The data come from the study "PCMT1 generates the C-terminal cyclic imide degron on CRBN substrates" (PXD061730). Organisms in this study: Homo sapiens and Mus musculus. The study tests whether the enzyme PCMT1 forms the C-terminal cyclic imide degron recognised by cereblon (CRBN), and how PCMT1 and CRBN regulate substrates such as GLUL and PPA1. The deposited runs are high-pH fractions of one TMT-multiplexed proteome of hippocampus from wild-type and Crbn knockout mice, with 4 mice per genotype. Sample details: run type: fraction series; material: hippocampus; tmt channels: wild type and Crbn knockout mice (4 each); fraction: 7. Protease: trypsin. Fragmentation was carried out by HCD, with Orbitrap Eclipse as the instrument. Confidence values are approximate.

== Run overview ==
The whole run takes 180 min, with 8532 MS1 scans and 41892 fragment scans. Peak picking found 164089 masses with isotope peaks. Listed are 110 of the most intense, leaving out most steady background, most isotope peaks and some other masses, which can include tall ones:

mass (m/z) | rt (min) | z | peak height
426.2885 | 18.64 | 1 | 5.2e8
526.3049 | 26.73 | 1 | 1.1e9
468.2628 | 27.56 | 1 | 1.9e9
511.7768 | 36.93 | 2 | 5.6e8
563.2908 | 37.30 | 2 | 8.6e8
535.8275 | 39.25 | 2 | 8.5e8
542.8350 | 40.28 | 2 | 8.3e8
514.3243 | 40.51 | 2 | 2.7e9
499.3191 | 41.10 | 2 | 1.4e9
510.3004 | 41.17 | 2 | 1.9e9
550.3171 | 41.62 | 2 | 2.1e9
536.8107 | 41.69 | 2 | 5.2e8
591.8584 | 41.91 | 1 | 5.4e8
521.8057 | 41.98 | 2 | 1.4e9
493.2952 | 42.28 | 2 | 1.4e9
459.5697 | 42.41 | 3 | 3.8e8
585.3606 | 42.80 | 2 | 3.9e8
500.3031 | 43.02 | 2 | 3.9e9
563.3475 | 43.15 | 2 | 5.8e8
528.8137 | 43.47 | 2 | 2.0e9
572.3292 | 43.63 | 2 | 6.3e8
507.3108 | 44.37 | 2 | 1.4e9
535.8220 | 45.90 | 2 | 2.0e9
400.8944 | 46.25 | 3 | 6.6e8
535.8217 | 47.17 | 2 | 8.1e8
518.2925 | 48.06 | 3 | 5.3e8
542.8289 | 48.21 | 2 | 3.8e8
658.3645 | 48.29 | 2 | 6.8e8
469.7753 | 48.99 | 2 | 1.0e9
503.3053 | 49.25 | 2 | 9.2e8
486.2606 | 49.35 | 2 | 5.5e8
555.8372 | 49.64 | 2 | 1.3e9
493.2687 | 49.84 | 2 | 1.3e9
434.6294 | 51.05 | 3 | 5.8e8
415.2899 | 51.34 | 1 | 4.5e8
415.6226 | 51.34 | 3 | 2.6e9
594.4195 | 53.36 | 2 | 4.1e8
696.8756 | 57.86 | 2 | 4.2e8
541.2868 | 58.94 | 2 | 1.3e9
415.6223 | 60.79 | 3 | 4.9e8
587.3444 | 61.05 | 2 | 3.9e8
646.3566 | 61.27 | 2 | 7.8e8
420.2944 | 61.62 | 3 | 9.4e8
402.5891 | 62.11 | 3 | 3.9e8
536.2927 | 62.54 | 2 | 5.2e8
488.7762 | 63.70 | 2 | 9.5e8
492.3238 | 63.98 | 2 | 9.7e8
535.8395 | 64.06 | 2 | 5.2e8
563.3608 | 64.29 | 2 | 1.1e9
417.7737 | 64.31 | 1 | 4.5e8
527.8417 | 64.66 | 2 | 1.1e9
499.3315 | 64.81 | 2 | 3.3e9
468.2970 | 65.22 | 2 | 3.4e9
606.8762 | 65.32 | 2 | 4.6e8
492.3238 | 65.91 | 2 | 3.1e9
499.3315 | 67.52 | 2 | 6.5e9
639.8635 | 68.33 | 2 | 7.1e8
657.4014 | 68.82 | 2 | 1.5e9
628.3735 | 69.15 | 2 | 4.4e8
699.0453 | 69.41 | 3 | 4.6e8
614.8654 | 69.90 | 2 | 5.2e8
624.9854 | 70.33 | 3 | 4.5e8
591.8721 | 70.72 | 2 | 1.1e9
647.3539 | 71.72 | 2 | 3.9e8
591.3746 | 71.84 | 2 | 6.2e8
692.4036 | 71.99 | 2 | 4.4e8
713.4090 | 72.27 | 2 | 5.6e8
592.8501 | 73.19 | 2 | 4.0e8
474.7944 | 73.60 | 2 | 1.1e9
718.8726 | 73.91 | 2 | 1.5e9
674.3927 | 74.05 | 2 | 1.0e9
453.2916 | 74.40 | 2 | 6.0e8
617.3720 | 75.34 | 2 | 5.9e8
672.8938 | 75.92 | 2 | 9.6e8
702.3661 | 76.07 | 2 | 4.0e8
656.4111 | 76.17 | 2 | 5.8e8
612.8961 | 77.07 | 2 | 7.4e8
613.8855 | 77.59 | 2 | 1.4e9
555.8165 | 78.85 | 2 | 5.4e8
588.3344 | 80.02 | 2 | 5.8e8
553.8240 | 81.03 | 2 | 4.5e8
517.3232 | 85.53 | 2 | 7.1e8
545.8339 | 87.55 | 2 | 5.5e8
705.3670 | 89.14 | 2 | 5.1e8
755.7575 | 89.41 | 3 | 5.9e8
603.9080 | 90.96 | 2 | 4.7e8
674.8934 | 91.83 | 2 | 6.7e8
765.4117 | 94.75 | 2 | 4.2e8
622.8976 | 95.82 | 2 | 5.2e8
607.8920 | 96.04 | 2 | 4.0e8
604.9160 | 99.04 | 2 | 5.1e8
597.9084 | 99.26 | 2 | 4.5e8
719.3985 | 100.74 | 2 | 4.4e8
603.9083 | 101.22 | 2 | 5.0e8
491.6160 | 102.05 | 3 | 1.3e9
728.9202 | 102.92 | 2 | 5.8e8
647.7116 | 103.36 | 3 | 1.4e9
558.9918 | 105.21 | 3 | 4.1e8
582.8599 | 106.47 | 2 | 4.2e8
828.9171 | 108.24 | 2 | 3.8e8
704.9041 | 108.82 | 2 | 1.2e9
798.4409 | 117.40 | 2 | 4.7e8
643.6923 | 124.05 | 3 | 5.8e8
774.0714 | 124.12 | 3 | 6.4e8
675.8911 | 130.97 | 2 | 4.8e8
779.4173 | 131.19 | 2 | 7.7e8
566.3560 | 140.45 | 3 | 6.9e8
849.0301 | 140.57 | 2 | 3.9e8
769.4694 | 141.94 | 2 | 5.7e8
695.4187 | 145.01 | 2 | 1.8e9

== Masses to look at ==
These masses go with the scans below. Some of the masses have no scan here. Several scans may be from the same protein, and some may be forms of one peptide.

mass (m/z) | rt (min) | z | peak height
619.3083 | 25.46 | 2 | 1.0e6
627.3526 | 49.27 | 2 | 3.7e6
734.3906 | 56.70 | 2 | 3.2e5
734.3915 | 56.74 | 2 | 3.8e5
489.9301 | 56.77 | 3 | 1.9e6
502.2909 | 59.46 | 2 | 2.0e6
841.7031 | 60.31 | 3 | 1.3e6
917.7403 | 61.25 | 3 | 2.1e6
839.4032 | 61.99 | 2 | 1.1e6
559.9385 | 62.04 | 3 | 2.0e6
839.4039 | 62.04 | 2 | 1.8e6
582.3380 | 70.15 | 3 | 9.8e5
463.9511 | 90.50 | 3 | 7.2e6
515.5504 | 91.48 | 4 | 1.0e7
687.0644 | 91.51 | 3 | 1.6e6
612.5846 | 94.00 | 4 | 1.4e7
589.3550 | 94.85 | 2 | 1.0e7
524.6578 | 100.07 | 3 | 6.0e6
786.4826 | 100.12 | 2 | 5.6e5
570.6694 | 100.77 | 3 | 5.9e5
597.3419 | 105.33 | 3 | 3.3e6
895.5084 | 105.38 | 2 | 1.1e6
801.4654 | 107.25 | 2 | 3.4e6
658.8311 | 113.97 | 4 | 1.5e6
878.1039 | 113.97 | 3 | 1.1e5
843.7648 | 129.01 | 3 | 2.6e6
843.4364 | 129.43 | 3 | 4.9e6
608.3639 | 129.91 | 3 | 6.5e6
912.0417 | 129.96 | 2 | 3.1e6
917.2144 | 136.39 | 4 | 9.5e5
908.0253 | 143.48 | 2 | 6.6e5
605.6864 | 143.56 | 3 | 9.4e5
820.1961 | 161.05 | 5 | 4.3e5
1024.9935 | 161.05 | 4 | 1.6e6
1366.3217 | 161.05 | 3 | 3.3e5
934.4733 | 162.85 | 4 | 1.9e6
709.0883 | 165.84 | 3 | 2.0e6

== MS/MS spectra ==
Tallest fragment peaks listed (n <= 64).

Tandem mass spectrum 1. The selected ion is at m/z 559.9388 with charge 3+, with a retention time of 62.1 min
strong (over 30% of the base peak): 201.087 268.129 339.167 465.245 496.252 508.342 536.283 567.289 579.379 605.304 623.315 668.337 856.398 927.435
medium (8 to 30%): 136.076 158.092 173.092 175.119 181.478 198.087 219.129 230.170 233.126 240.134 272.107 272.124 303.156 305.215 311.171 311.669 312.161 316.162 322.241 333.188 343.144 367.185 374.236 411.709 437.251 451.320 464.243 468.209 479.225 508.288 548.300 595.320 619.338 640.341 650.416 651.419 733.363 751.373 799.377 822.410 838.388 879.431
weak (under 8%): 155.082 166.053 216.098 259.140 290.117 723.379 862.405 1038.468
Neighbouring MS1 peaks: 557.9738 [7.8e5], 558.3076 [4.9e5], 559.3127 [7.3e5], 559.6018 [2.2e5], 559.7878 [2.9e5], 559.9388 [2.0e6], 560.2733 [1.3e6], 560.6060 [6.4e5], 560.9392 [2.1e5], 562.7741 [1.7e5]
Fragment matches: 175.119 is y1, 333.188 is y3, 496.252 is y4, 567.289 is y5, 668.337 is y6, 799.377 is y7, 856.398 is y8, 927.435 is y9, 465.245 is b1, 536.283 is b2, 623.315 is b3, 751.373 is b4, 822.410 is b5, 879.431 is b6, 158.092 is y1-17, 259.140 is y2-17, 316.162 is y3-17, 479.225 is y4-17, 838.388 is y8-18, 1038.468 is y10-17, 605.304 is b3-18, 733.363 is b4-18, 862.405 is b6-17, 437.251 is a1, 508.288 is a2, 595.320 is a3, 723.379 is a4, 155.082 is internal-TA-18, 173.092 is internal-TA, 198.087 is internal-SQ-18, 216.098 is internal-SQ, 272.107 is internal-GMT-18, 290.117 is internal-GMT, 136.076 is immonium Y, 305.215 is intact tag
Candidate peptides:
1. [TMTpro]-C[Carbamidomethyl]ASQAGMTAYGTR (confident)
Protein: Calponin-3 (Cnn3, Q9DAW9)

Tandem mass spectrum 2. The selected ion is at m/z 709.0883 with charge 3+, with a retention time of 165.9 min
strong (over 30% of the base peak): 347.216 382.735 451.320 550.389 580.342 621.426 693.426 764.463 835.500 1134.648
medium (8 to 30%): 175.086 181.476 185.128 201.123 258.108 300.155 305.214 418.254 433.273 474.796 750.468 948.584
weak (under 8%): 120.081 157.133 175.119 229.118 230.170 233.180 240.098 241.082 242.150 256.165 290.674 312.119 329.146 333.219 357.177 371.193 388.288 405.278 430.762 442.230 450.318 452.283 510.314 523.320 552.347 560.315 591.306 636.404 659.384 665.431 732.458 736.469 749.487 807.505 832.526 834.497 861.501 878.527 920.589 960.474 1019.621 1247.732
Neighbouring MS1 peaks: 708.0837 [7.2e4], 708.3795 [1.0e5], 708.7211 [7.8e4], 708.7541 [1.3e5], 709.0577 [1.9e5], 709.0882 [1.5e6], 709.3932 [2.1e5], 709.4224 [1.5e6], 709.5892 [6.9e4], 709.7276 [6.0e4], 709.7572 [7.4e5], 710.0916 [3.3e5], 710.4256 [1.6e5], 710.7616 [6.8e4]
Fragment matches: 451.320 is y1, 550.389 is y2, 621.426 is y3, 750.468 is y4, 878.527 is y5, 433.273 is b1, 580.342 is b2, 693.426 is b3, 764.463 is b4, 835.500 is b5, 948.584 is b6, 1019.621 is b7, 1134.648 is b8, 1247.732 is b9, 732.458 is y4-18, 861.501 is y5-17, 430.762 is y5-18^2, 405.278 is a1, 552.347 is a2, 665.431 is a3, 736.469 is a4, 807.505 is a5, 920.589 is a6, 157.133 is internal-LA-28, 185.128 is internal-LA, 201.123 is internal-DL-28, 229.118 is internal-DL, 240.098 is internal-QE-18, 242.150 is internal-LQ, 256.165 is internal-LAA, 258.108 is internal-QE, 300.155 is internal-LAD, 329.146 is internal-QEA, 357.177 is internal-DLQ, 371.193 is internal-LQE, 442.230 is internal-LQEA, 120.081 is immonium F, 305.214 is intact tag
Candidate peptides:
1. [TMTpro]-QFLAALADLQEAVK[TMTpro] (confident)
Protein: Protein TANC1 (Tanc1, Q0VGY8)

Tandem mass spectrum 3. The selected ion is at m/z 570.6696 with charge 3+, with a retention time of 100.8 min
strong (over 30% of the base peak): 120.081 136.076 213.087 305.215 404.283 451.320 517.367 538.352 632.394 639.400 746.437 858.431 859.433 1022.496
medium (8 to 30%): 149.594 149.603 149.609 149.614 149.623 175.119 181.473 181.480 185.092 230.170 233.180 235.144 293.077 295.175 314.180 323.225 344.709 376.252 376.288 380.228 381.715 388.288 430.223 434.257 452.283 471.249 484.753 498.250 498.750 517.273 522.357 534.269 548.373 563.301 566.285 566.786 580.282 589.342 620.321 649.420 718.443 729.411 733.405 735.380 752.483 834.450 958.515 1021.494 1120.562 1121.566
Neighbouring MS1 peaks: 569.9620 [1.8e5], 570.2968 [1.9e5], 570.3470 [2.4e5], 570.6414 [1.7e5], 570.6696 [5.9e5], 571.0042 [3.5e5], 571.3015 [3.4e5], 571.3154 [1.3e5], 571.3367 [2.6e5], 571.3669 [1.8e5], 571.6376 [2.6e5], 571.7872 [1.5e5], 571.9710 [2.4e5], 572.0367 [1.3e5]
Fragment matches: 451.320 is y1, 538.352 is y2, 639.400 is y3, 752.483 is y4, 434.257 is y5^2, 404.283 is b1, 517.367 is b2, 632.394 is b3, 746.437 is b4, 958.515 is b6, 729.411 is b4-17, 376.288 is a1, 718.443 is a4, 305.215 is intact tag
Candidate peptides:
1. [TMTpro]-VLDNPDLTSK[TMTpro] (confident)
Protein: Connector enhancer of kinase suppressor of ras 2 (Cnksr2, Q80YA9)

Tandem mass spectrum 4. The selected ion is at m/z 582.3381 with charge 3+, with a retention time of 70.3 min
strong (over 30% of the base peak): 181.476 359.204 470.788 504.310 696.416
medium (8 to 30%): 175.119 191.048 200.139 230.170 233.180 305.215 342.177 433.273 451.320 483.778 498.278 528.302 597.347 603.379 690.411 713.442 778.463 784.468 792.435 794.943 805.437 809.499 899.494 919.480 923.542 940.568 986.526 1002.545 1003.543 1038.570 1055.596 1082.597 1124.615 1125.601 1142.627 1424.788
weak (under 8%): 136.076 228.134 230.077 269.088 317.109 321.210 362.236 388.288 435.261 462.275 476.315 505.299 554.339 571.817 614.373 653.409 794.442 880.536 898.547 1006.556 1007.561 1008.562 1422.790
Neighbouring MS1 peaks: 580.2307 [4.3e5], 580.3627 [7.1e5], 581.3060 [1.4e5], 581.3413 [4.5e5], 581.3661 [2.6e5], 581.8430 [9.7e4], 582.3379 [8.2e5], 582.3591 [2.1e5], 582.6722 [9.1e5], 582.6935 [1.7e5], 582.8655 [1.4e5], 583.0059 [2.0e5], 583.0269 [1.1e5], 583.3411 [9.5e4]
Fragment matches: 175.119 is y1, 359.204 is y3, 614.373 is y5, 713.442 is y6, 940.568 is y8, 470.788 is y8^2, 1055.596 is y9, 528.302 is y9^2, 1142.627 is y10, 571.817 is y10^2, 362.236 is b1, 433.273 is b2, 504.310 is b3, 603.379 is b4, 690.411 is b5, 805.437 is b6, 919.480 is b7, 342.177 is y3-17, 498.278 is y4-17, 597.347 is y5-17, 696.416 is y6-17, 809.499 is y7-17, 923.542 is y8-17, 462.275 is y8-17^2, 1038.570 is y9-17, 1124.615 is y10-18, 1125.601 is y10-17, 476.315 is a3, 200.139 is internal-NI-28, 228.134 is internal-NI, 230.077 is internal-N[Deamidated]N, 317.109 is internal-SN[Deamidated]N, 305.215 is intact tag
Candidate peptides:
1. [TMTpro]-GAAVSN[Deamidated]NIVVRPSR (confident)
Protein: Neuronal cell adhesion molecule (Nrcam, Q810U4)

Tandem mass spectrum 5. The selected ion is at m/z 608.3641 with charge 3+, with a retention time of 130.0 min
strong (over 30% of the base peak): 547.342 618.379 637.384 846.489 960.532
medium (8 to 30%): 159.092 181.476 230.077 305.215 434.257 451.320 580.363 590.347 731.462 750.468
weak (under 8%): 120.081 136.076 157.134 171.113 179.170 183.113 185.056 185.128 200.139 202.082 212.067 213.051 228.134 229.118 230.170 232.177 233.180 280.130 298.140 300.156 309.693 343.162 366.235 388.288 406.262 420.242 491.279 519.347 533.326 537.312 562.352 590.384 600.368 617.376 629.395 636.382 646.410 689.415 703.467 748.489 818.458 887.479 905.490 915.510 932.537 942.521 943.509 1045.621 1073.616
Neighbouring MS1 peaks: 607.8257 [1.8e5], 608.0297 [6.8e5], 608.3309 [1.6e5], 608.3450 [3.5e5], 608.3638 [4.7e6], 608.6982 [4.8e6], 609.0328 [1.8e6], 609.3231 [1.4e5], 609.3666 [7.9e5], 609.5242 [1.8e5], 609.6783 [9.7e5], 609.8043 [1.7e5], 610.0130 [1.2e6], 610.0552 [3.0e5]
Fragment matches: 451.320 is y1, 580.363 is y2, 637.384 is y3, 750.468 is y4, 434.257 is b1, 547.342 is b2, 618.379 is b3, 731.462 is b4, 846.489 is b5, 960.532 is b6, 1073.616 is b7, 562.352 is y2-18, 600.368 is b3-18, 942.521 is b6-18, 943.509 is b6-17, 406.262 is a1, 519.347 is a2, 590.384 is a3, 703.467 is a4, 932.537 is a6, 1045.621 is a7, 157.134 is internal-LA-28, 171.113 is internal-IG, 185.128 is internal-LA, 200.139 is internal-NI-28, 202.082 is internal-DN-28, 228.134 is internal-NI, 229.118 is internal-ID, 230.077 is internal-DN, 300.156 is internal-AID, 343.162 is internal-IDN, 305.215 is intact tag
Candidate peptides:
1. [TMTpro]-ELAIDNIIGEK[TMTpro] (confident)
Protein: Protein Aster-B (Gramd1b, Q80TI0)

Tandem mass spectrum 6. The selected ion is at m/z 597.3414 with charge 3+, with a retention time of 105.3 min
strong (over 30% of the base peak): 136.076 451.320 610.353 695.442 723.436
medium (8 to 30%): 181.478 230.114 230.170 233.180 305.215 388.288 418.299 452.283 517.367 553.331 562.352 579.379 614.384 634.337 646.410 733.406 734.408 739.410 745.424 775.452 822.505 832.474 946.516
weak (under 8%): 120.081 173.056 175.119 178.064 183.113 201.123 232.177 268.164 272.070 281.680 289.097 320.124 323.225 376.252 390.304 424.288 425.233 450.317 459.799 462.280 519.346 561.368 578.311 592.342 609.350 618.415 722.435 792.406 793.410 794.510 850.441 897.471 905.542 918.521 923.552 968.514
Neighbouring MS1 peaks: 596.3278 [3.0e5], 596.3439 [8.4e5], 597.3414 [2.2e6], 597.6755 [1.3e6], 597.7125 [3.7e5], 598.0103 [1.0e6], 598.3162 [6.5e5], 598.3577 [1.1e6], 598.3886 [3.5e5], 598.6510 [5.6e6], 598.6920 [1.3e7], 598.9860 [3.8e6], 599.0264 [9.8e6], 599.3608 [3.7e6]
Fragment matches: 451.320 is y1, 614.384 is y2, 745.424 is y3, 418.299 is b1, 517.367 is b2, 646.410 is b3, 775.452 is b4, 832.474 is b5, 946.516 is b6, 390.304 is a1, 618.415 is a3, 918.521 is a6, 136.076 is immonium Y, 305.215 is intact tag
Candidate peptides:
1. [TMTpro]-LVEEGNVMYK[TMTpro] (confident)
Protein: Protein TANC1 (Tanc1, Q0VGY8)

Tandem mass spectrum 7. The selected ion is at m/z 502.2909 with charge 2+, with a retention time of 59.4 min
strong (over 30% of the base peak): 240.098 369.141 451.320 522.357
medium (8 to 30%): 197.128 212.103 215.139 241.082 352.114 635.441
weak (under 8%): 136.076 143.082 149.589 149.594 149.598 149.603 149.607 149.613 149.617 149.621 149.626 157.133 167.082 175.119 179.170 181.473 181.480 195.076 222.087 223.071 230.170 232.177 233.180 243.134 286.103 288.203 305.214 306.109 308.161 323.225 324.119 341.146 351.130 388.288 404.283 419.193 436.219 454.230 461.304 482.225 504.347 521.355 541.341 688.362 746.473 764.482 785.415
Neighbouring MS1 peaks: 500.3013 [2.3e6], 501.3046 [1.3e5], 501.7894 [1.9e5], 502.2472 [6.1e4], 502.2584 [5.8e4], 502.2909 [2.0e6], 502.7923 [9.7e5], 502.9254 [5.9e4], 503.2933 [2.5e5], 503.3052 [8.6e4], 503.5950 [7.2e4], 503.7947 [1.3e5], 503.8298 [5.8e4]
Fragment matches: 451.320 is y1, 522.357 is y2, 635.441 is y3, 369.141 is b4, 482.225 is b5, 504.347 is y2-18, 351.130 is b4-18, 341.146 is a4, 454.230 is a5, 305.214 is intact tag
Candidate peptides:
1. [Acetyl]-GDPGLAK[TMTpro] (probable)
Protein: Ubiquitin-like modifier-activating enzyme ATG7 (Atg7, Q9D906)

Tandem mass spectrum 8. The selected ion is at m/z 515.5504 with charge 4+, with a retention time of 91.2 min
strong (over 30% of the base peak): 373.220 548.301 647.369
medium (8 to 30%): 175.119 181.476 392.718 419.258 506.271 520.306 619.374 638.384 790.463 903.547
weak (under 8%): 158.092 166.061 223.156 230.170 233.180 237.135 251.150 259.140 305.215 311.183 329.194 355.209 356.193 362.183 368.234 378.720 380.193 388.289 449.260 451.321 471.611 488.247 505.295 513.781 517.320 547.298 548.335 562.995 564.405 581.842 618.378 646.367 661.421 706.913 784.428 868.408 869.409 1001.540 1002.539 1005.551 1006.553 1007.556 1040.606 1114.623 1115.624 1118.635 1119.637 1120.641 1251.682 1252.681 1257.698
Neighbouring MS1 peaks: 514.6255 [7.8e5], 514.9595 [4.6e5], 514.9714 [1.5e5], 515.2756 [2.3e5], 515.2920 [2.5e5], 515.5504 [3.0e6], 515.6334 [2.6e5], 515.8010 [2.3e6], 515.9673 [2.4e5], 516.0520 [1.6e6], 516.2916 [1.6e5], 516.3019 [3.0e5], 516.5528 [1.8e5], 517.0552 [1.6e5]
Fragment matches: 175.119 is y1, 373.220 is y3, 488.247 is y4, 517.320 is y6^2, 581.842 is y7^2, 638.384 is y8^2, 706.913 is y9^2, 471.611 is y9^3, 419.258 is b1, 548.301 is b2, 647.369 is b3, 784.428 is b4, 392.718 is b4^2, 449.260 is b5^2, 513.781 is b6^2, 562.995 is b9^3, 158.092 is y1-17, 259.140 is y2-17, 355.209 is y3-18, 356.193 is y3-17, 520.306 is a2, 619.374 is a3, 223.156 is internal-HL-28, 237.135 is internal-VH, 251.150 is internal-HL, 362.183 is internal-HLE-18, 380.193 is internal-HLE, 548.335 is internal-K[TMTpro]D, 661.421 is internal-IK[TMTpro]D, 790.463 is internal-EIK[TMTpro]D, 305.215 is intact tag
Candidate peptides:
1. [TMTpro]-NEVHLEIK[TMTpro]DPTR (confident)
Protein: Neuronal cell adhesion molecule (Nrcam, Q810U4)

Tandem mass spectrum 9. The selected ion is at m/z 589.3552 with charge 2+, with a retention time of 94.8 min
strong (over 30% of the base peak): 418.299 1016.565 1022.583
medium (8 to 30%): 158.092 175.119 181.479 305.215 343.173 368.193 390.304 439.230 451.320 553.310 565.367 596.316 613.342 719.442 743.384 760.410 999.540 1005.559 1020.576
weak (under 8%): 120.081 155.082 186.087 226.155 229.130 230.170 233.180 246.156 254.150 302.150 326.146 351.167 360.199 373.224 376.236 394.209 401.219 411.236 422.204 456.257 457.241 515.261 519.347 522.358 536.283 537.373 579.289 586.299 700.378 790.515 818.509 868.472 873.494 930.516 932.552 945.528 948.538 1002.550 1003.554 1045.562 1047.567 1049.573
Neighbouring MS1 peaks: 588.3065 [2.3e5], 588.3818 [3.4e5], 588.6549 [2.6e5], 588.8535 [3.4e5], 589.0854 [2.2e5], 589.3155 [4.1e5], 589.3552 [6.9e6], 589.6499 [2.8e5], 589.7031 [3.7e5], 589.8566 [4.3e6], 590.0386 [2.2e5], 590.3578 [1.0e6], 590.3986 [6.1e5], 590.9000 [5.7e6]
Fragment matches: 175.119 is y1, 246.156 is y2, 360.199 is y3, 613.342 is y6, 760.410 is y7, 418.299 is b1, 565.367 is b2, 719.442 is b4, 818.509 is b5, 932.552 is b6, 158.092 is y1-17, 229.130 is y2-17, 343.173 is y3-17, 596.316 is y6-17, 743.384 is y7-17, 390.304 is a1, 537.373 is a2, 790.515 is a5, 254.150 is internal-PGV, 302.150 is internal-FPG, 368.193 is internal-PGVN, 401.219 is internal-FPGV, 439.230 is internal-PGVNA, 120.081 is immonium F, 305.215 is intact tag
Candidate peptides:
1. [TMTpro]-IFPGVNAR (confident)
Protein: Ubiquitin-like modifier-activating enzyme ATG7 (Atg7, Q9D906)

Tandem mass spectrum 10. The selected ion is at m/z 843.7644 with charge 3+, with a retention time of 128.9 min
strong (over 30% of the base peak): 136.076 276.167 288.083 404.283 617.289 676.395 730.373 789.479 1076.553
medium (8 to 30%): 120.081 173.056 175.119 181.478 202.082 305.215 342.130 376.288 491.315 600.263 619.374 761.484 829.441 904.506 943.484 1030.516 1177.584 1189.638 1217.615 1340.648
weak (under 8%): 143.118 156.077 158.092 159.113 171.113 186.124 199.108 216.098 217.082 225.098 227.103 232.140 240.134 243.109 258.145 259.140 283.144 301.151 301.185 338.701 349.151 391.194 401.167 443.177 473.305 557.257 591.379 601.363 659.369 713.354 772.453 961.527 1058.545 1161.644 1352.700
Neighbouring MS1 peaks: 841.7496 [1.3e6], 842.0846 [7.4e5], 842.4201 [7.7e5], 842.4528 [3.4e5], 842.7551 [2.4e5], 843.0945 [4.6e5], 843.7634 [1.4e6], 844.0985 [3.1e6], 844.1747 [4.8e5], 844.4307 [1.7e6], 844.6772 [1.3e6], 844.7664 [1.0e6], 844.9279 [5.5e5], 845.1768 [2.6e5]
Fragment matches: 175.119 is y1, 276.167 is y2, 391.194 is y3, 617.289 is y5, 730.373 is y6, 829.441 is y7, 943.484 is y8, 1030.516 is y9, 1177.584 is y10, 1340.648 is y11, 404.283 is b1, 491.315 is b2, 619.374 is b3, 676.395 is b4, 789.479 is b5, 904.506 is b6, 961.527 is b7, 1076.553 is b8, 1189.638 is b9, 1352.700 is b10, 158.092 is y1-17, 259.140 is y2-17, 600.263 is y5-17, 473.305 is b2-18, 601.363 is b3-18, 659.369 is b4-17, 772.453 is b5-17, 1058.545 is b8-18, 376.288 is a1, 591.379 is a3, 761.484 is a5, 1161.644 is a9, 143.118 is internal-GL-28, 171.113 is internal-GL, 173.056 is internal-N[Deamidated]G, 199.108 is internal-PE-28, 202.082 is internal-SN, 216.098 is internal-SQ, 217.082 is internal-DT, 227.103 is internal-PE, 288.083 is internal-N[Deamidated]GD, 301.151 is internal-SNV, 342.130 is internal-PED, 349.151 is internal-FSN, 401.167 is internal-LN[Deamidated]GD, 443.177 is internal-PEDT, 120.081 is immonium F, 136.076 is immonium Y, 305.215 is intact tag
Candidate peptides:
1. [TMTpro]-VSQGLN[Deamidated]GDLYFSNVLPEDTR (confident)
Protein: Neuronal cell adhesion molecule (Nrcam, Q810U4)

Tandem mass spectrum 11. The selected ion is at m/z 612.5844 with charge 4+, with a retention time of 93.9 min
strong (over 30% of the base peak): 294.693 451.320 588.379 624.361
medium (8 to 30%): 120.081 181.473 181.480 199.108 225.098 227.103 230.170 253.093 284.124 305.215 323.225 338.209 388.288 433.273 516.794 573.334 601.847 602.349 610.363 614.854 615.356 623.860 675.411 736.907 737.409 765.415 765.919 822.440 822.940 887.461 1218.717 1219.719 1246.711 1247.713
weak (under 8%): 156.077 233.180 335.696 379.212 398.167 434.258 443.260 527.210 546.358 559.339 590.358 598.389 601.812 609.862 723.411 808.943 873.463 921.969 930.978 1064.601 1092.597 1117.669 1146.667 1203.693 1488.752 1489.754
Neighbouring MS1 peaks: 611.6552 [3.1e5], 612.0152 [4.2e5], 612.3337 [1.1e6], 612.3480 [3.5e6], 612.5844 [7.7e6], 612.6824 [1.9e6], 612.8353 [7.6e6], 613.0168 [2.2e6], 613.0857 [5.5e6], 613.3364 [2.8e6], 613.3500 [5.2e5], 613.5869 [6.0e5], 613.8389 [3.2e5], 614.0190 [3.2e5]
Fragment matches: 451.320 is y1, 588.379 is y2, 294.693 is y2^2, 675.411 is y3, 338.209 is y3^2, 434.258 is b1, 590.358 is b2, 443.260 is b5^2, 516.794 is b6^2, 573.334 is b7^2, 1246.711 is b8, 623.860 is b8^2, 736.907 is b10^2, 765.415 is b11^2, 822.440 is b12^2, 335.696 is b3-17^2, 614.854 is b8-18^2, 921.969 is b14-17^2, 1218.717 is a8, 199.108 is internal-PT, 225.098 is internal-SH, 227.103 is internal-PE, 284.124 is internal-PEG, 398.167 is internal-PEGN, 527.210 is internal-PEGNE, 120.081 is immonium F, 305.215 is intact tag, 615.356 is b8-18^2 iso1, 624.361 is b8^2 iso1, 737.409 is b10^2 iso1, 765.919 is b11^2 iso1, 822.940 is b12^2 iso1, 1219.719 is a8 iso1, 1247.713 is b8 iso1
Candidate peptides:
1. [TMTpro]-ERPPTFLTPEGNESHK[TMTpro] (confident)
Protein: Neuronal cell adhesion molecule (Nrcam, Q810U4)

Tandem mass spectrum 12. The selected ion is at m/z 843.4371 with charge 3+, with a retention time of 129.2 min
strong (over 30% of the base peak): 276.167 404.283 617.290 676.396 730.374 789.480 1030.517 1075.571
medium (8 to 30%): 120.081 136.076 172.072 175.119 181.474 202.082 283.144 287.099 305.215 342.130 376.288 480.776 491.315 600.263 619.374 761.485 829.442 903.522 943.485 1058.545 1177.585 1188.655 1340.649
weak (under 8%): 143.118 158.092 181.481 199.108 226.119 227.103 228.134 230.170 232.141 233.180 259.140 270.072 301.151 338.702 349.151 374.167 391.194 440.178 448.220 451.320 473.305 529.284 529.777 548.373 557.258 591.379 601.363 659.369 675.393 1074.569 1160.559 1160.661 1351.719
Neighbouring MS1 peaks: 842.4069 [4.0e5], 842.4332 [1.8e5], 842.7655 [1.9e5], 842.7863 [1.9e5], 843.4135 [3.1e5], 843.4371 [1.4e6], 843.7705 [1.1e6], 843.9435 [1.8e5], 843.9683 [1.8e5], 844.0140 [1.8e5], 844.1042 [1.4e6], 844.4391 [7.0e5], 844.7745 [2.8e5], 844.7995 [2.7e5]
Compared with scan 10, the neutral mass is about 0.98 Da lighter. Shared peaks include scan 10's y3, y5, y6, y7, y8, y9, y10 and y11. Moved by the same mass: scan 10's b6 to 903.522, b8 to 1075.571, b9 to 1188.655, b10 to 1351.719.
Fragment matches: 175.119 is y1, 276.167 is y2, 391.194 is y3, 617.290 is y5, 730.374 is y6, 829.442 is y7, 943.485 is y8, 1030.517 is y9, 1177.585 is y10, 1340.649 is y11, 404.283 is b1, 491.315 is b2, 619.374 is b3, 676.396 is b4, 789.480 is b5, 903.522 is b6, 1075.571 is b8, 1188.655 is b9, 1351.719 is b10, 158.092 is y1-17, 259.140 is y2-17, 374.167 is y3-17, 600.263 is y5-17, 1160.559 is y10-17, 473.305 is b2-18, 601.363 is b3-18, 659.369 is b4-17, 1058.545 is b8-17, 376.288 is a1, 591.379 is a3, 761.485 is a5, 1160.661 is a9, 172.072 is internal-NG, 199.108 is internal-PE-28, 202.082 is internal-SN, 227.103 is internal-PE, 228.134 is internal-LN, 287.099 is internal-NGD, 301.151 is internal-SNV, 342.130 is internal-PED, 349.151 is internal-FSN, 448.220 is internal-FSNV, 120.081 is immonium F, 136.076 is immonium Y, 305.215 is intact tag
Candidate peptides:
1. [TMTpro]-VSQGLNGDLYFSNVLPEDTR (confident)
Protein: Neuronal cell adhesion molecule (Nrcam, Q810U4)

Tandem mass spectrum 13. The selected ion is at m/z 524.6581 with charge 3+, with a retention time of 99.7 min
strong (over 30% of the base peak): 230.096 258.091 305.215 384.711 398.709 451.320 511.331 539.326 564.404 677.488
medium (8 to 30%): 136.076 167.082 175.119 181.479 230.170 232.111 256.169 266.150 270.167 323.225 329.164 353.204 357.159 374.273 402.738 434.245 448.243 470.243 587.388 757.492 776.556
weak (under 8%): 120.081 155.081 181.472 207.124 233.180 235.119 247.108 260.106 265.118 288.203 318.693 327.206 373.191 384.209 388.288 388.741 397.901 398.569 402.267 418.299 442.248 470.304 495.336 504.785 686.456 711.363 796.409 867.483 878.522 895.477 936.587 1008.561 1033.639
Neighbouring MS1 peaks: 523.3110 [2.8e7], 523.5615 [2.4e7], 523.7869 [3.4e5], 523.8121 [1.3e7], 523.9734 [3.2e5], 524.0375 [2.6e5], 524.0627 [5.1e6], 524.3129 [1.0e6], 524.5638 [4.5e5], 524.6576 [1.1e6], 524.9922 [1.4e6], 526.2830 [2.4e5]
Fragment matches: 451.320 is y1, 564.404 is y2, 677.488 is y3, 776.556 is y4, 936.587 is y5, 1033.639 is y6, 402.267 is b1, 539.326 is b2, 270.167 is b2^2, 318.693 is b3^2, 796.409 is b4, 398.709 is b4^2, 895.477 is b5, 448.243 is b5^2, 1008.561 is b6, 504.785 is b6^2, 374.273 is a1, 511.331 is a2, 867.483 is a5, 207.124 is internal-HP-28, 230.096 is internal-PC[Carbamidomethyl]-28, 232.111 is internal-C[Carbamidomethyl]V-28, 235.119 is internal-HP, 258.091 is internal-PC[Carbamidomethyl], 260.106 is internal-C[Carbamidomethyl]V, 357.159 is internal-PC[Carbamidomethyl]V, 373.191 is internal-C[Carbamidomethyl]VL, 470.243 is internal-PC[Carbamidomethyl]VL, 305.215 is intact tag
Candidate peptides:
1. [TMTpro]-PHPC[Carbamidomethyl]VLLK[TMTpro] (confident)
Protein: Copine-6 (Cpne6, Q9Z140)

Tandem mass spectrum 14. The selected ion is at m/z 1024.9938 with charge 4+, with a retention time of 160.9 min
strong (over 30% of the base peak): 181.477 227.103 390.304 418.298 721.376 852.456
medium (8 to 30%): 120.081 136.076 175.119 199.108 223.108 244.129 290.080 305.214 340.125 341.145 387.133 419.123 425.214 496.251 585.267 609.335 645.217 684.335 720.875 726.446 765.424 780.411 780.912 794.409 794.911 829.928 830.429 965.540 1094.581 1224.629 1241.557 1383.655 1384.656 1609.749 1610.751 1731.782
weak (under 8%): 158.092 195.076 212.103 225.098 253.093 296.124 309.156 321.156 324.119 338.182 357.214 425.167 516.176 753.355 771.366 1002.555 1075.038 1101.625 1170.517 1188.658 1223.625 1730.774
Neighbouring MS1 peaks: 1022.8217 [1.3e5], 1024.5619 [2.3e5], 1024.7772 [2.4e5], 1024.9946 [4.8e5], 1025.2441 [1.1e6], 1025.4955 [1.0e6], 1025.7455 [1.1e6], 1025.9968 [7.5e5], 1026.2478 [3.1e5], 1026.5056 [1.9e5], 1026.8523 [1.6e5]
Fragment matches: 175.119 is y1, 338.182 is y2, 425.214 is y3, 496.251 is y4, 609.335 is y5, 765.424 is y7, 852.456 is y8, 965.540 is y9, 1094.581 is y10, 1223.625 is y11, 1383.655 is y12, 1609.749 is y14, 418.298 is b1, 726.446 is b4, 1002.555 is b6, 1101.625 is b7, 1188.658 is b8, 720.875 is b10^2, 794.409 is b11^2, 829.928 is b12^2, 158.092 is y1-17, 321.156 is y2-17, 390.304 is a1, 199.108 is internal-PE-28, 212.103 is internal-PN, 225.098 is internal-SH, 227.103 is internal-PE, 244.129 is internal-SGV, 253.093 is internal-HD, 290.080 is internal-EC[Carbamidomethyl], 309.156 is internal-PPN, 340.125 is internal-SHD, 341.145 is internal-PEN, 357.214 is internal-ISGV, 387.133 is internal-PEC[Carbamidomethyl], 419.123 is internal-EC[Carbamidomethyl]E, 516.176 is internal-PEC[Carbamidomethyl]E, 585.267 is internal-PPNFE, 645.217 is internal-PEC[Carbamidomethyl]EE, 684.335 is internal-PPNFEV, 120.081 is immonium F, 136.076 is immonium Y, 305.214 is intact tag, 721.376 is b10^2 iso1, 794.911 is b11^2 iso1, 830.429 is b12^2 iso1, 1224.629 is y11 iso1, 1384.656 is y12 iso1, 1610.751 is y14 iso1
Candidate peptides:
1. [TMTpro]-IPPNFEVSHDFAINFDPENPEC[Carbamidomethyl]EEISGVIASYR (confident)
Protein: Copine-6 (Cpne6, Q9Z140)

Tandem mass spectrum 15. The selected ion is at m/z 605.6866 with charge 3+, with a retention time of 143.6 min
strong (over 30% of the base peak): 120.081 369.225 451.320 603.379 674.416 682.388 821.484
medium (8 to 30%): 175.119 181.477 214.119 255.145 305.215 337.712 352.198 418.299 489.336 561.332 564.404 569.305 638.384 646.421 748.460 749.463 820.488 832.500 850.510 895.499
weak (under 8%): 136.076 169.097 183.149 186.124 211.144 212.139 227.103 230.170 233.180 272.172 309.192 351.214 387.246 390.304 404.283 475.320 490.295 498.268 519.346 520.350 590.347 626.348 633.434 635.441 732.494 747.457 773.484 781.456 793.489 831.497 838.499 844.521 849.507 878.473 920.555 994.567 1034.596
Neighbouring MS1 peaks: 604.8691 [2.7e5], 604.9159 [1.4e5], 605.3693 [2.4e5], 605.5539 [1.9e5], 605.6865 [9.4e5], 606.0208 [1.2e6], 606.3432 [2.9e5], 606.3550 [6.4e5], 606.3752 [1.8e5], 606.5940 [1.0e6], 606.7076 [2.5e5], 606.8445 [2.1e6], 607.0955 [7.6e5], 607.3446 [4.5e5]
Fragment matches: 175.119 is y1, 272.172 is y2, 369.225 is y3, 498.268 is y4, 569.305 is y5, 682.388 is y6, 781.456 is y7, 895.499 is y8, 994.567 is y9, 418.299 is b1, 489.336 is b2, 603.379 is b3, 674.416 is b4, 821.484 is b5, 920.555 is b6, 1034.596 is b7, 255.145 is y2-17, 351.214 is y3-18, 352.198 is y3-17, 878.473 is y8-17, 390.304 is a1, 646.421 is a4, 793.489 is a5, 186.124 is internal-VN-28, 214.119 is internal-VN, 227.103 is internal-EP, 120.081 is immonium F, 305.215 is intact tag
Candidate peptides:
1. [TMTpro]-LANAFVNVLAEPPR (confident)
Protein: Neuronal cell adhesion molecule (Nrcam, Q810U4)

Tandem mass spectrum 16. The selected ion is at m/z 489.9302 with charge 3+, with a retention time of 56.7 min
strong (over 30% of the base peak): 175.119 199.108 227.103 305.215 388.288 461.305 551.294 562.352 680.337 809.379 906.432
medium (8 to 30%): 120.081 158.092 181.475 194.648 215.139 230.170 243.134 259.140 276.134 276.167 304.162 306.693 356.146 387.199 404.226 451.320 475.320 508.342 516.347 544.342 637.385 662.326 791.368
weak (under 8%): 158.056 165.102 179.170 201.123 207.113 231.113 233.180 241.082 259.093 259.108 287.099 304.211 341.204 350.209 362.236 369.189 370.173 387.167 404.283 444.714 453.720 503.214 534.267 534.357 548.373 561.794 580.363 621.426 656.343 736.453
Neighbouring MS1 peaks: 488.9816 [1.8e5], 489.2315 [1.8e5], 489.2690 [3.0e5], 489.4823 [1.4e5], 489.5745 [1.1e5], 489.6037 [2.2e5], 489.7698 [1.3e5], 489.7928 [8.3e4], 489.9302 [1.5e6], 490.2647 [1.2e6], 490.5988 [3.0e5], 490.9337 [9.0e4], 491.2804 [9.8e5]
Fragment matches: 175.119 is y1, 276.167 is y2, 551.294 is y4, 680.337 is y5, 809.379 is y6, 906.432 is y7, 453.720 is y7^2, 404.283 is b1, 562.352 is b3, 158.092 is y1-17, 259.140 is y2-17, 534.267 is y4-17, 662.326 is y5-18, 791.368 is y6-18, 444.714 is y7-18^2, 544.342 is b3-18, 534.357 is a3, 199.108 is internal-PE-28, 227.103 is internal-PE, 241.082 is internal-EE-18, 259.093 is internal-EE, 276.134 is internal-QF, 356.146 is internal-PEE, 120.081 is immonium F, 305.215 is intact tag
Candidate peptides:
1. [TMTpro]-VSAPEEQFTR (probable)
2. [TMTpro]-VSAPEEFQTR (unlikely)
These differ by one swap of neighbours.
Protein: Protein O-glucosyltransferase 2 (POGLUT2, Q6UW63, Homo sapiens)

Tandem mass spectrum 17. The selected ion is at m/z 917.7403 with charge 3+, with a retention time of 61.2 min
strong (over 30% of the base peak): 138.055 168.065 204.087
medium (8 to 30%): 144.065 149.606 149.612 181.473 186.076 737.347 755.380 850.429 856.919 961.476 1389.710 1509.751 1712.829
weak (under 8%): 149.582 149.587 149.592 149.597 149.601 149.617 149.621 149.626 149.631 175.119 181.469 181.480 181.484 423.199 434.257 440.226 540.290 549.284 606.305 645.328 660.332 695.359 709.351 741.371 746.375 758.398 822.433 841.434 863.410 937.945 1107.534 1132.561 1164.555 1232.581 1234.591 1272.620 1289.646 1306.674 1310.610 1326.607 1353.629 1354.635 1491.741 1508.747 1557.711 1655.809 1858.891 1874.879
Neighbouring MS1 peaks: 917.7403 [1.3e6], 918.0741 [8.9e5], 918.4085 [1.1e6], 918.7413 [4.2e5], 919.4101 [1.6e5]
Fragment matches: 175.119 is y1, 758.398 is y7, 434.257 is b1, 549.284 is b2, 606.305 is b3, 737.347 is b4, 850.429 is b5, 1132.561 is b8, 440.226 is y4-17, 741.371 is y7-17, 709.351 is a4, 822.433 is a5, 138.055 is ox HexNAc fragment, 144.065 is ox HexNAc fragment, 168.065 is ox HexNAc-2H2O, 186.076 is ox HexNAc-H2O, 204.087 is ox HexNAc, 755.380 is Y1^2, 856.919 is Y2^2, 937.945 is Y3^2, 1306.674 is Y0, 1509.751 is Y1, 1655.809 is Y1+Fuc, 1712.829 is Y2, 1858.891 is Y2+Fuc, 1874.879 is Y3
Candidate peptides:
1. [TMTpro]-EDGMLPAN[Glycan:HexNAc4Hex3Fuc1]R (probable)
Protein: Neuronal cell adhesion molecule (Nrcam, Q810U4)

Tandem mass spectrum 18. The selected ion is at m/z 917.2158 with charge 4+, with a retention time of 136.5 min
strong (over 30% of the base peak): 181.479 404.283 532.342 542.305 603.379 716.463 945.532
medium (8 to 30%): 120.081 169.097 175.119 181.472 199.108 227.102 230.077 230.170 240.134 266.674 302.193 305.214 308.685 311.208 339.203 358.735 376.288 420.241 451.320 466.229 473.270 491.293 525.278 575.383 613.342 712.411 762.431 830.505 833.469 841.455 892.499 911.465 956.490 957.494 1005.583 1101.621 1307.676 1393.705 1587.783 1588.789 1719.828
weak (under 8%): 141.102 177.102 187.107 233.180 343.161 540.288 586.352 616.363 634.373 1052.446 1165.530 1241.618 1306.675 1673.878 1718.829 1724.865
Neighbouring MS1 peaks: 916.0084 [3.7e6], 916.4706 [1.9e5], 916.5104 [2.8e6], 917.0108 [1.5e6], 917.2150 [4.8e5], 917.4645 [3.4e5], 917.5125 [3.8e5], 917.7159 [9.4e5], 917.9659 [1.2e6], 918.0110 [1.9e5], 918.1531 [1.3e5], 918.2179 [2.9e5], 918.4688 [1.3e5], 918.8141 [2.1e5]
Fragment matches: 175.119 is y1, 542.305 is y5, 613.342 is y6, 712.411 is y7, 956.490 is y9, 404.283 is b1, 532.342 is b2, 603.379 is b3, 716.463 is b4, 830.505 is b5, 945.532 is b6, 1101.621 is b8, 1241.618 is b22^2, 525.278 is y5-17, 892.499 is y9-64, 1005.583 is y10-64, 1306.675 is y13-64, 1393.705 is y14-64, 1587.783 is y16-64, 1718.829 is y17-64, 586.352 is b3-17, 376.288 is a1, 575.383 is a3, 141.102 is internal-AP-28, 169.097 is internal-AP, 199.108 is internal-PE-28, 227.102 is internal-PE, 230.077 is internal-ND, 240.134 is internal-PAA, 339.203 is internal-PAAV, 343.161 is internal-LND, 466.229 is internal-PEPAA, 120.081 is immonium F, 305.214 is intact tag, 957.494 is y9 iso1, 1307.676 is y13-64 iso1, 1588.789 is y16-64 iso1, 1719.828 is y17-64 iso1
Candidate peptides:
1. [TMTpro]-VQALNDVGFAPEPAAVMGHSGEDLPM[Oxidation]VAPGNVR (probable)
Protein: Neuronal cell adhesion molecule (Nrcam, Q810U4)

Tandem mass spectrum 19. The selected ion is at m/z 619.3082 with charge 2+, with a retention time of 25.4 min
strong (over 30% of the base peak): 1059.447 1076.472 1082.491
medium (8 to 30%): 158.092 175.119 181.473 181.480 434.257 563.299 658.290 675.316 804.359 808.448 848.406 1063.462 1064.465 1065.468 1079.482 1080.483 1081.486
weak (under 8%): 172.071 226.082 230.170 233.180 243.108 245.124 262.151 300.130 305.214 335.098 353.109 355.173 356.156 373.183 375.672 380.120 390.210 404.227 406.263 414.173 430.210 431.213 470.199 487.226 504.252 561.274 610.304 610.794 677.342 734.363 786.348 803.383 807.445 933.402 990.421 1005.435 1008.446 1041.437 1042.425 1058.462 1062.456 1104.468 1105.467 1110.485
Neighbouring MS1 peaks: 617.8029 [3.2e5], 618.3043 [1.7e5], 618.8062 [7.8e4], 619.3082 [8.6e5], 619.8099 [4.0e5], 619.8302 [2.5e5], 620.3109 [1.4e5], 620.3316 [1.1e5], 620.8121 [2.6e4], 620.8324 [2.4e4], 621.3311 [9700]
Fragment matches: 175.119 is y1, 262.151 is y2, 390.210 is y3, 504.252 is y4, 561.274 is y5, 675.316 is y6, 804.359 is y7, 434.257 is b1, 563.299 is b2, 677.342 is b3, 734.363 is b4, 848.406 is b5, 158.092 is y1-17, 245.124 is y2-17, 373.183 is y3-17, 487.226 is y4-17, 658.290 is y6-17, 786.348 is y7-18, 406.263 is a1, 610.304 is prec-18^2, 610.794 is prec-17^2, 300.130 is internal-GNQ, 414.173 is internal-NGNQ, 305.214 is intact tag
Candidate peptides:
1. [TMTpro]-EENGNQSR (confident)
Protein: Protein Aster-B (Gramd1b, Q80TI0)

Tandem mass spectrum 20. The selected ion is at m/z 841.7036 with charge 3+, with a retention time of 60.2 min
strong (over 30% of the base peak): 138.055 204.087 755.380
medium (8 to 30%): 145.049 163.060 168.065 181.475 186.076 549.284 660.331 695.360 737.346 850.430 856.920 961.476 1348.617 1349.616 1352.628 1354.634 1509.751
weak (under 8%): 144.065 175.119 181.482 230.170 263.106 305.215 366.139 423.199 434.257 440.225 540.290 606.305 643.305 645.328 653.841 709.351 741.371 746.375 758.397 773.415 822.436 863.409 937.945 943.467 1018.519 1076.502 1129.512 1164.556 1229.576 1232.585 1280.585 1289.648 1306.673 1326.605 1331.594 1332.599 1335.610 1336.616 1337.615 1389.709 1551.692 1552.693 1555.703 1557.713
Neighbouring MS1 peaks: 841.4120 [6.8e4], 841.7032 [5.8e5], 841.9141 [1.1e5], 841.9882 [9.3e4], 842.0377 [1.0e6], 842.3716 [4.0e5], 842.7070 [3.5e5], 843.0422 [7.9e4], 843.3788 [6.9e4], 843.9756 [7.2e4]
Fragment matches: 175.119 is y1, 758.397 is y7, 434.257 is b1, 549.284 is b2, 606.305 is b3, 737.346 is b4, 850.430 is b5, 1018.519 is b7, 440.225 is y4-17, 741.371 is y7-17, 709.351 is a4, 822.436 is a5, 138.055 is ox HexNAc fragment, 144.065 is ox HexNAc fragment, 168.065 is ox HexNAc-2H2O, 186.076 is ox HexNAc-H2O, 204.087 is ox HexNAc, 366.139 is ox HexHexNAc, 653.841 is Y0^2, 755.380 is Y1^2, 856.920 is Y2^2, 937.945 is Y3^2, 1306.673 is Y0, 1509.751 is Y1, 305.215 is intact tag
Candidate peptides:
1. [TMTpro]-EDGMLPAN[Glycan:HexNAc2Hex5]R (probable)
Protein: Neuronal cell adhesion molecule (Nrcam, Q810U4)

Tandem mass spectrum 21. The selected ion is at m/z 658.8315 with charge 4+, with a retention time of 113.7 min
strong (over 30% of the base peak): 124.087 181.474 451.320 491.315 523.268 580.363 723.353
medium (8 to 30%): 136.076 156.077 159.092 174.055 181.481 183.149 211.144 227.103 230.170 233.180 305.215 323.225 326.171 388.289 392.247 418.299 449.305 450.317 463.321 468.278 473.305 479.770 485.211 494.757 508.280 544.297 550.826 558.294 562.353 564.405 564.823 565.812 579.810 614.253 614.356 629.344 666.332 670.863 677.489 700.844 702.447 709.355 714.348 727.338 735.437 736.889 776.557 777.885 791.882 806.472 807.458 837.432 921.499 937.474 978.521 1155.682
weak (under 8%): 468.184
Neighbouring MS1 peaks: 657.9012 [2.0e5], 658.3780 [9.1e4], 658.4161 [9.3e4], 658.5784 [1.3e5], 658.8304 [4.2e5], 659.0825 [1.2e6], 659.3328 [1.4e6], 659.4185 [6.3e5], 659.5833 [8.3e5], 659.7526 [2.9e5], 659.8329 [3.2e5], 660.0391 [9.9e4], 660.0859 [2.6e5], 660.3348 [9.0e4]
Fragment matches: 156.077 is y1, 485.211 is y4, 614.253 is y5, 727.338 is y6, 937.474 is y8, 392.247 is b1, 491.315 is b2, 735.437 is b4, 806.472 is b5, 921.499 is b6, 978.521 is b7, 558.294 is b8^2, 666.332 is b10^2, 723.353 is b11^2, 791.882 is b12^2, 468.184 is y4-17, 473.305 is b2-18, 714.348 is b11-18^2, 463.321 is a2, 305.215 is intact tag
Candidate peptides:
1. [TMTpro]-SVPFADGHTDNHLPLLENNTH (confident)
Protein: Endoplasmic reticulum-Golgi intermediate compartment protein 2 (Ergic2, Q9CR89)

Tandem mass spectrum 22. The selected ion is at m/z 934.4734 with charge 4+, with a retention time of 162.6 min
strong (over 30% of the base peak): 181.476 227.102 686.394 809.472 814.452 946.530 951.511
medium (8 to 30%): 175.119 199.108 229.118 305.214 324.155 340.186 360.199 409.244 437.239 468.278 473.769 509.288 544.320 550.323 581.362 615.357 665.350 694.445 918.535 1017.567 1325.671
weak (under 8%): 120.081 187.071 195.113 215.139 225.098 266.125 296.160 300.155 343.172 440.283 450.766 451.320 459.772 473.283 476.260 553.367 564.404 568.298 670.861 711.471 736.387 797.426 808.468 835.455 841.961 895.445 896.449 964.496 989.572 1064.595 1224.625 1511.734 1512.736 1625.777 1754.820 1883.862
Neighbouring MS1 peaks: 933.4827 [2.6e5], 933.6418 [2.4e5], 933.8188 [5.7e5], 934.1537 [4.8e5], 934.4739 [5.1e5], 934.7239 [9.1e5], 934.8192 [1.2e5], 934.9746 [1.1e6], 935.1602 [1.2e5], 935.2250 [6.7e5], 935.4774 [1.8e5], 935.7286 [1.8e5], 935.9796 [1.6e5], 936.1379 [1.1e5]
Fragment matches: 175.119 is y1, 360.199 is y3, 473.283 is y4, 544.320 is y5, 615.357 is y6, 686.394 is y7, 814.452 is y8, 951.511 is y9, 476.260 is y9^2, 1064.595 is y10, 1224.625 is y11, 1325.671 is y12, 1511.734 is y14, 1625.777 is y15, 1754.820 is y16, 1883.862 is y17, 468.278 is b1, 581.362 is b2, 694.445 is b3, 809.472 is b4, 946.530 is b5, 473.769 is b5^2, 1017.567 is b6, 509.288 is b6^2, 670.861 is b9^2, 343.172 is y3-17, 797.426 is y8-17, 440.283 is a1, 553.367 is a2, 918.535 is a5, 989.572 is a6, 187.071 is internal-DA, 195.113 is internal-PP, 199.108 is internal-PE-28, 227.102 is internal-PE, 229.118 is internal-LD, 266.125 is internal-HQ, 300.155 is internal-LDA, 324.155 is internal-PPE, 340.186 is internal-PEI, 437.239 is internal-PPEI, 550.323 is internal-PPEIL, 568.298 is internal-PEILD, 665.350 is internal-PPEILD, 305.214 is intact tag, 1512.736 is y14 iso1
Candidate peptides:
1. [TMTpro]-YLLDHAPPEILDAVEENGETC[Carbamidomethyl]LHQAAALGQR (confident)
Protein: Diacylglycerol kinase zeta (Dgkz, Q80UP3)

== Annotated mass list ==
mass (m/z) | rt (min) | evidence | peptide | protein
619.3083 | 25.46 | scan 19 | [TMTpro]-EENGNQSR | Gramd1b
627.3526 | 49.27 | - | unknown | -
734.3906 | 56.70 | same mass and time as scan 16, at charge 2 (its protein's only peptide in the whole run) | [TMTpro]-VSAPEEQFTR | POGLUT2 (rests on one peptide)
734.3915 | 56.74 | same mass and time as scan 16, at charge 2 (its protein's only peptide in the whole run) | [TMTpro]-VSAPEEQFTR | POGLUT2 (rests on one peptide)
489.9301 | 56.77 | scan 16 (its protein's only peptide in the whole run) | [TMTpro]-VSAPEEQFTR | POGLUT2 (rests on one peptide)
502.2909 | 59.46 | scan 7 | [Acetyl]-GDPGLAK[TMTpro] | Atg7
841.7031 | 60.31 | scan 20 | [TMTpro]-EDGMLPAN[Glycan:HexNAc2Hex5]R | Nrcam
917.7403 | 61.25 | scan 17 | [TMTpro]-EDGMLPAN[Glycan:HexNAc4Hex3Fuc1]R | Nrcam
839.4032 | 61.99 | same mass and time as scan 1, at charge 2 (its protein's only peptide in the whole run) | [TMTpro]-C[Carbamidomethyl]ASQAGMTAYGTR | Cnn3 (rests on one peptide)
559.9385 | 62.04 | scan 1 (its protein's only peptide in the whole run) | [TMTpro]-C[Carbamidomethyl]ASQAGMTAYGTR | Cnn3 (rests on one peptide)
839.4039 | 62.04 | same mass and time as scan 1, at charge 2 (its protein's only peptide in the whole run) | [TMTpro]-C[Carbamidomethyl]ASQAGMTAYGTR | Cnn3 (rests on one peptide)
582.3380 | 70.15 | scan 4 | [TMTpro]-GAAVSN[Deamidated]NIVVRPSR | Nrcam
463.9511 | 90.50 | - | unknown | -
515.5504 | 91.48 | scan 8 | [TMTpro]-NEVHLEIK[TMTpro]DPTR | Nrcam
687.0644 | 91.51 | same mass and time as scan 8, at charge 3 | [TMTpro]-NEVHLEIK[TMTpro]DPTR | Nrcam
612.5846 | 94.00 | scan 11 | [TMTpro]-ERPPTFLTPEGNESHK[TMTpro] | Nrcam
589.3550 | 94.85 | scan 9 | [TMTpro]-IFPGVNAR | Atg7
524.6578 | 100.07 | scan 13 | [TMTpro]-PHPC[Carbamidomethyl]VLLK[TMTpro] | Cpne6
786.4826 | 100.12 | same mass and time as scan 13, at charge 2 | [TMTpro]-PHPC[Carbamidomethyl]VLLK[TMTpro] | Cpne6
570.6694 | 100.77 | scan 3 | [TMTpro]-VLDNPDLTSK[TMTpro] | Cnksr2
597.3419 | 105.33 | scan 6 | [TMTpro]-LVEEGNVMYK[TMTpro] | Tanc1
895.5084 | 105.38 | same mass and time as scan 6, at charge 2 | [TMTpro]-LVEEGNVMYK[TMTpro] | Tanc1
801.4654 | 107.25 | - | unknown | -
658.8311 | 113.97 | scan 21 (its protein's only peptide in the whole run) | [TMTpro]-SVPFADGHTDNHLPLLENNTH | Ergic2 (rests on one peptide)
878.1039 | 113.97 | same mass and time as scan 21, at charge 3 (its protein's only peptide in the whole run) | [TMTpro]-SVPFADGHTDNHLPLLENNTH | Ergic2 (rests on one peptide)
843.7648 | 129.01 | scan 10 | [TMTpro]-VSQGLN[Deamidated]GDLYFSNVLPEDTR | Nrcam
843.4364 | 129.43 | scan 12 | [TMTpro]-VSQGLNGDLYFSNVLPEDTR | Nrcam
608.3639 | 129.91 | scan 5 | [TMTpro]-ELAIDNIIGEK[TMTpro] | Gramd1b
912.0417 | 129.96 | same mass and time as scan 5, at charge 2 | [TMTpro]-ELAIDNIIGEK[TMTpro] | Gramd1b
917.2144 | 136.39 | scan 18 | [TMTpro]-VQALNDVGFAPEPAAVMGHSGEDLPM[Oxidation]VAPGNVR | Nrcam
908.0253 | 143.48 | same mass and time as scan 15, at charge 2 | [TMTpro]-LANAFVNVLAEPPR | Nrcam
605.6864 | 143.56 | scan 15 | [TMTpro]-LANAFVNVLAEPPR | Nrcam
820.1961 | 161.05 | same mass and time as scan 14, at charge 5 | [TMTpro]-IPPNFEVSHDFAINFDPENPEC[Carbamidomethyl]EEISGVIASYR | Cpne6
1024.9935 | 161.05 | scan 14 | [TMTpro]-IPPNFEVSHDFAINFDPENPEC[Carbamidomethyl]EEISGVIASYR | Cpne6
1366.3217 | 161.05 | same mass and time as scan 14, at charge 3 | [TMTpro]-IPPNFEVSHDFAINFDPENPEC[Carbamidomethyl]EEISGVIASYR | Cpne6
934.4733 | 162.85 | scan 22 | [TMTpro]-YLLDHAPPEILDAVEENGETC[Carbamidomethyl]LHQAAALGQR | Dgkz
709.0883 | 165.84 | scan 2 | [TMTpro]-QFLAALADLQEAVK[TMTpro] | Tanc1

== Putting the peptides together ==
- Scans 2 and 6: 2 peptides of Protein TANC1 (Tanc1, Q0VGY8). These scans cover residues 1289-1298 and 1382-1395 of its 1856 residues.
- Scans 4, 8, 10, 11, 12, 15, 17, 18 and 20: 7 peptides of Neuronal cell adhesion molecule (Nrcam, Q810U4). These scans cover residues 124-137, 188-207, 259-274, 301-309, 436-449, 530-541 and 815-847 of its 1256 residues.
- Scans 5 and 19: 2 peptides of Protein Aster-B (Gramd1b, Q80TI0). These scans cover residues 318-328 and 419-426 of its 738 residues.
- Scans 7 and 9: 2 peptides of Ubiquitin-like modifier-activating enzyme ATG7 (Atg7, Q9D906). These scans cover residues 2-8 and 420-427 of its 698 residues.
- Scans 13 and 14: 2 peptides of Copine-6 (Cpne6, Q9Z140). These scans cover residues 40-47 and 366-398 of its 557 residues.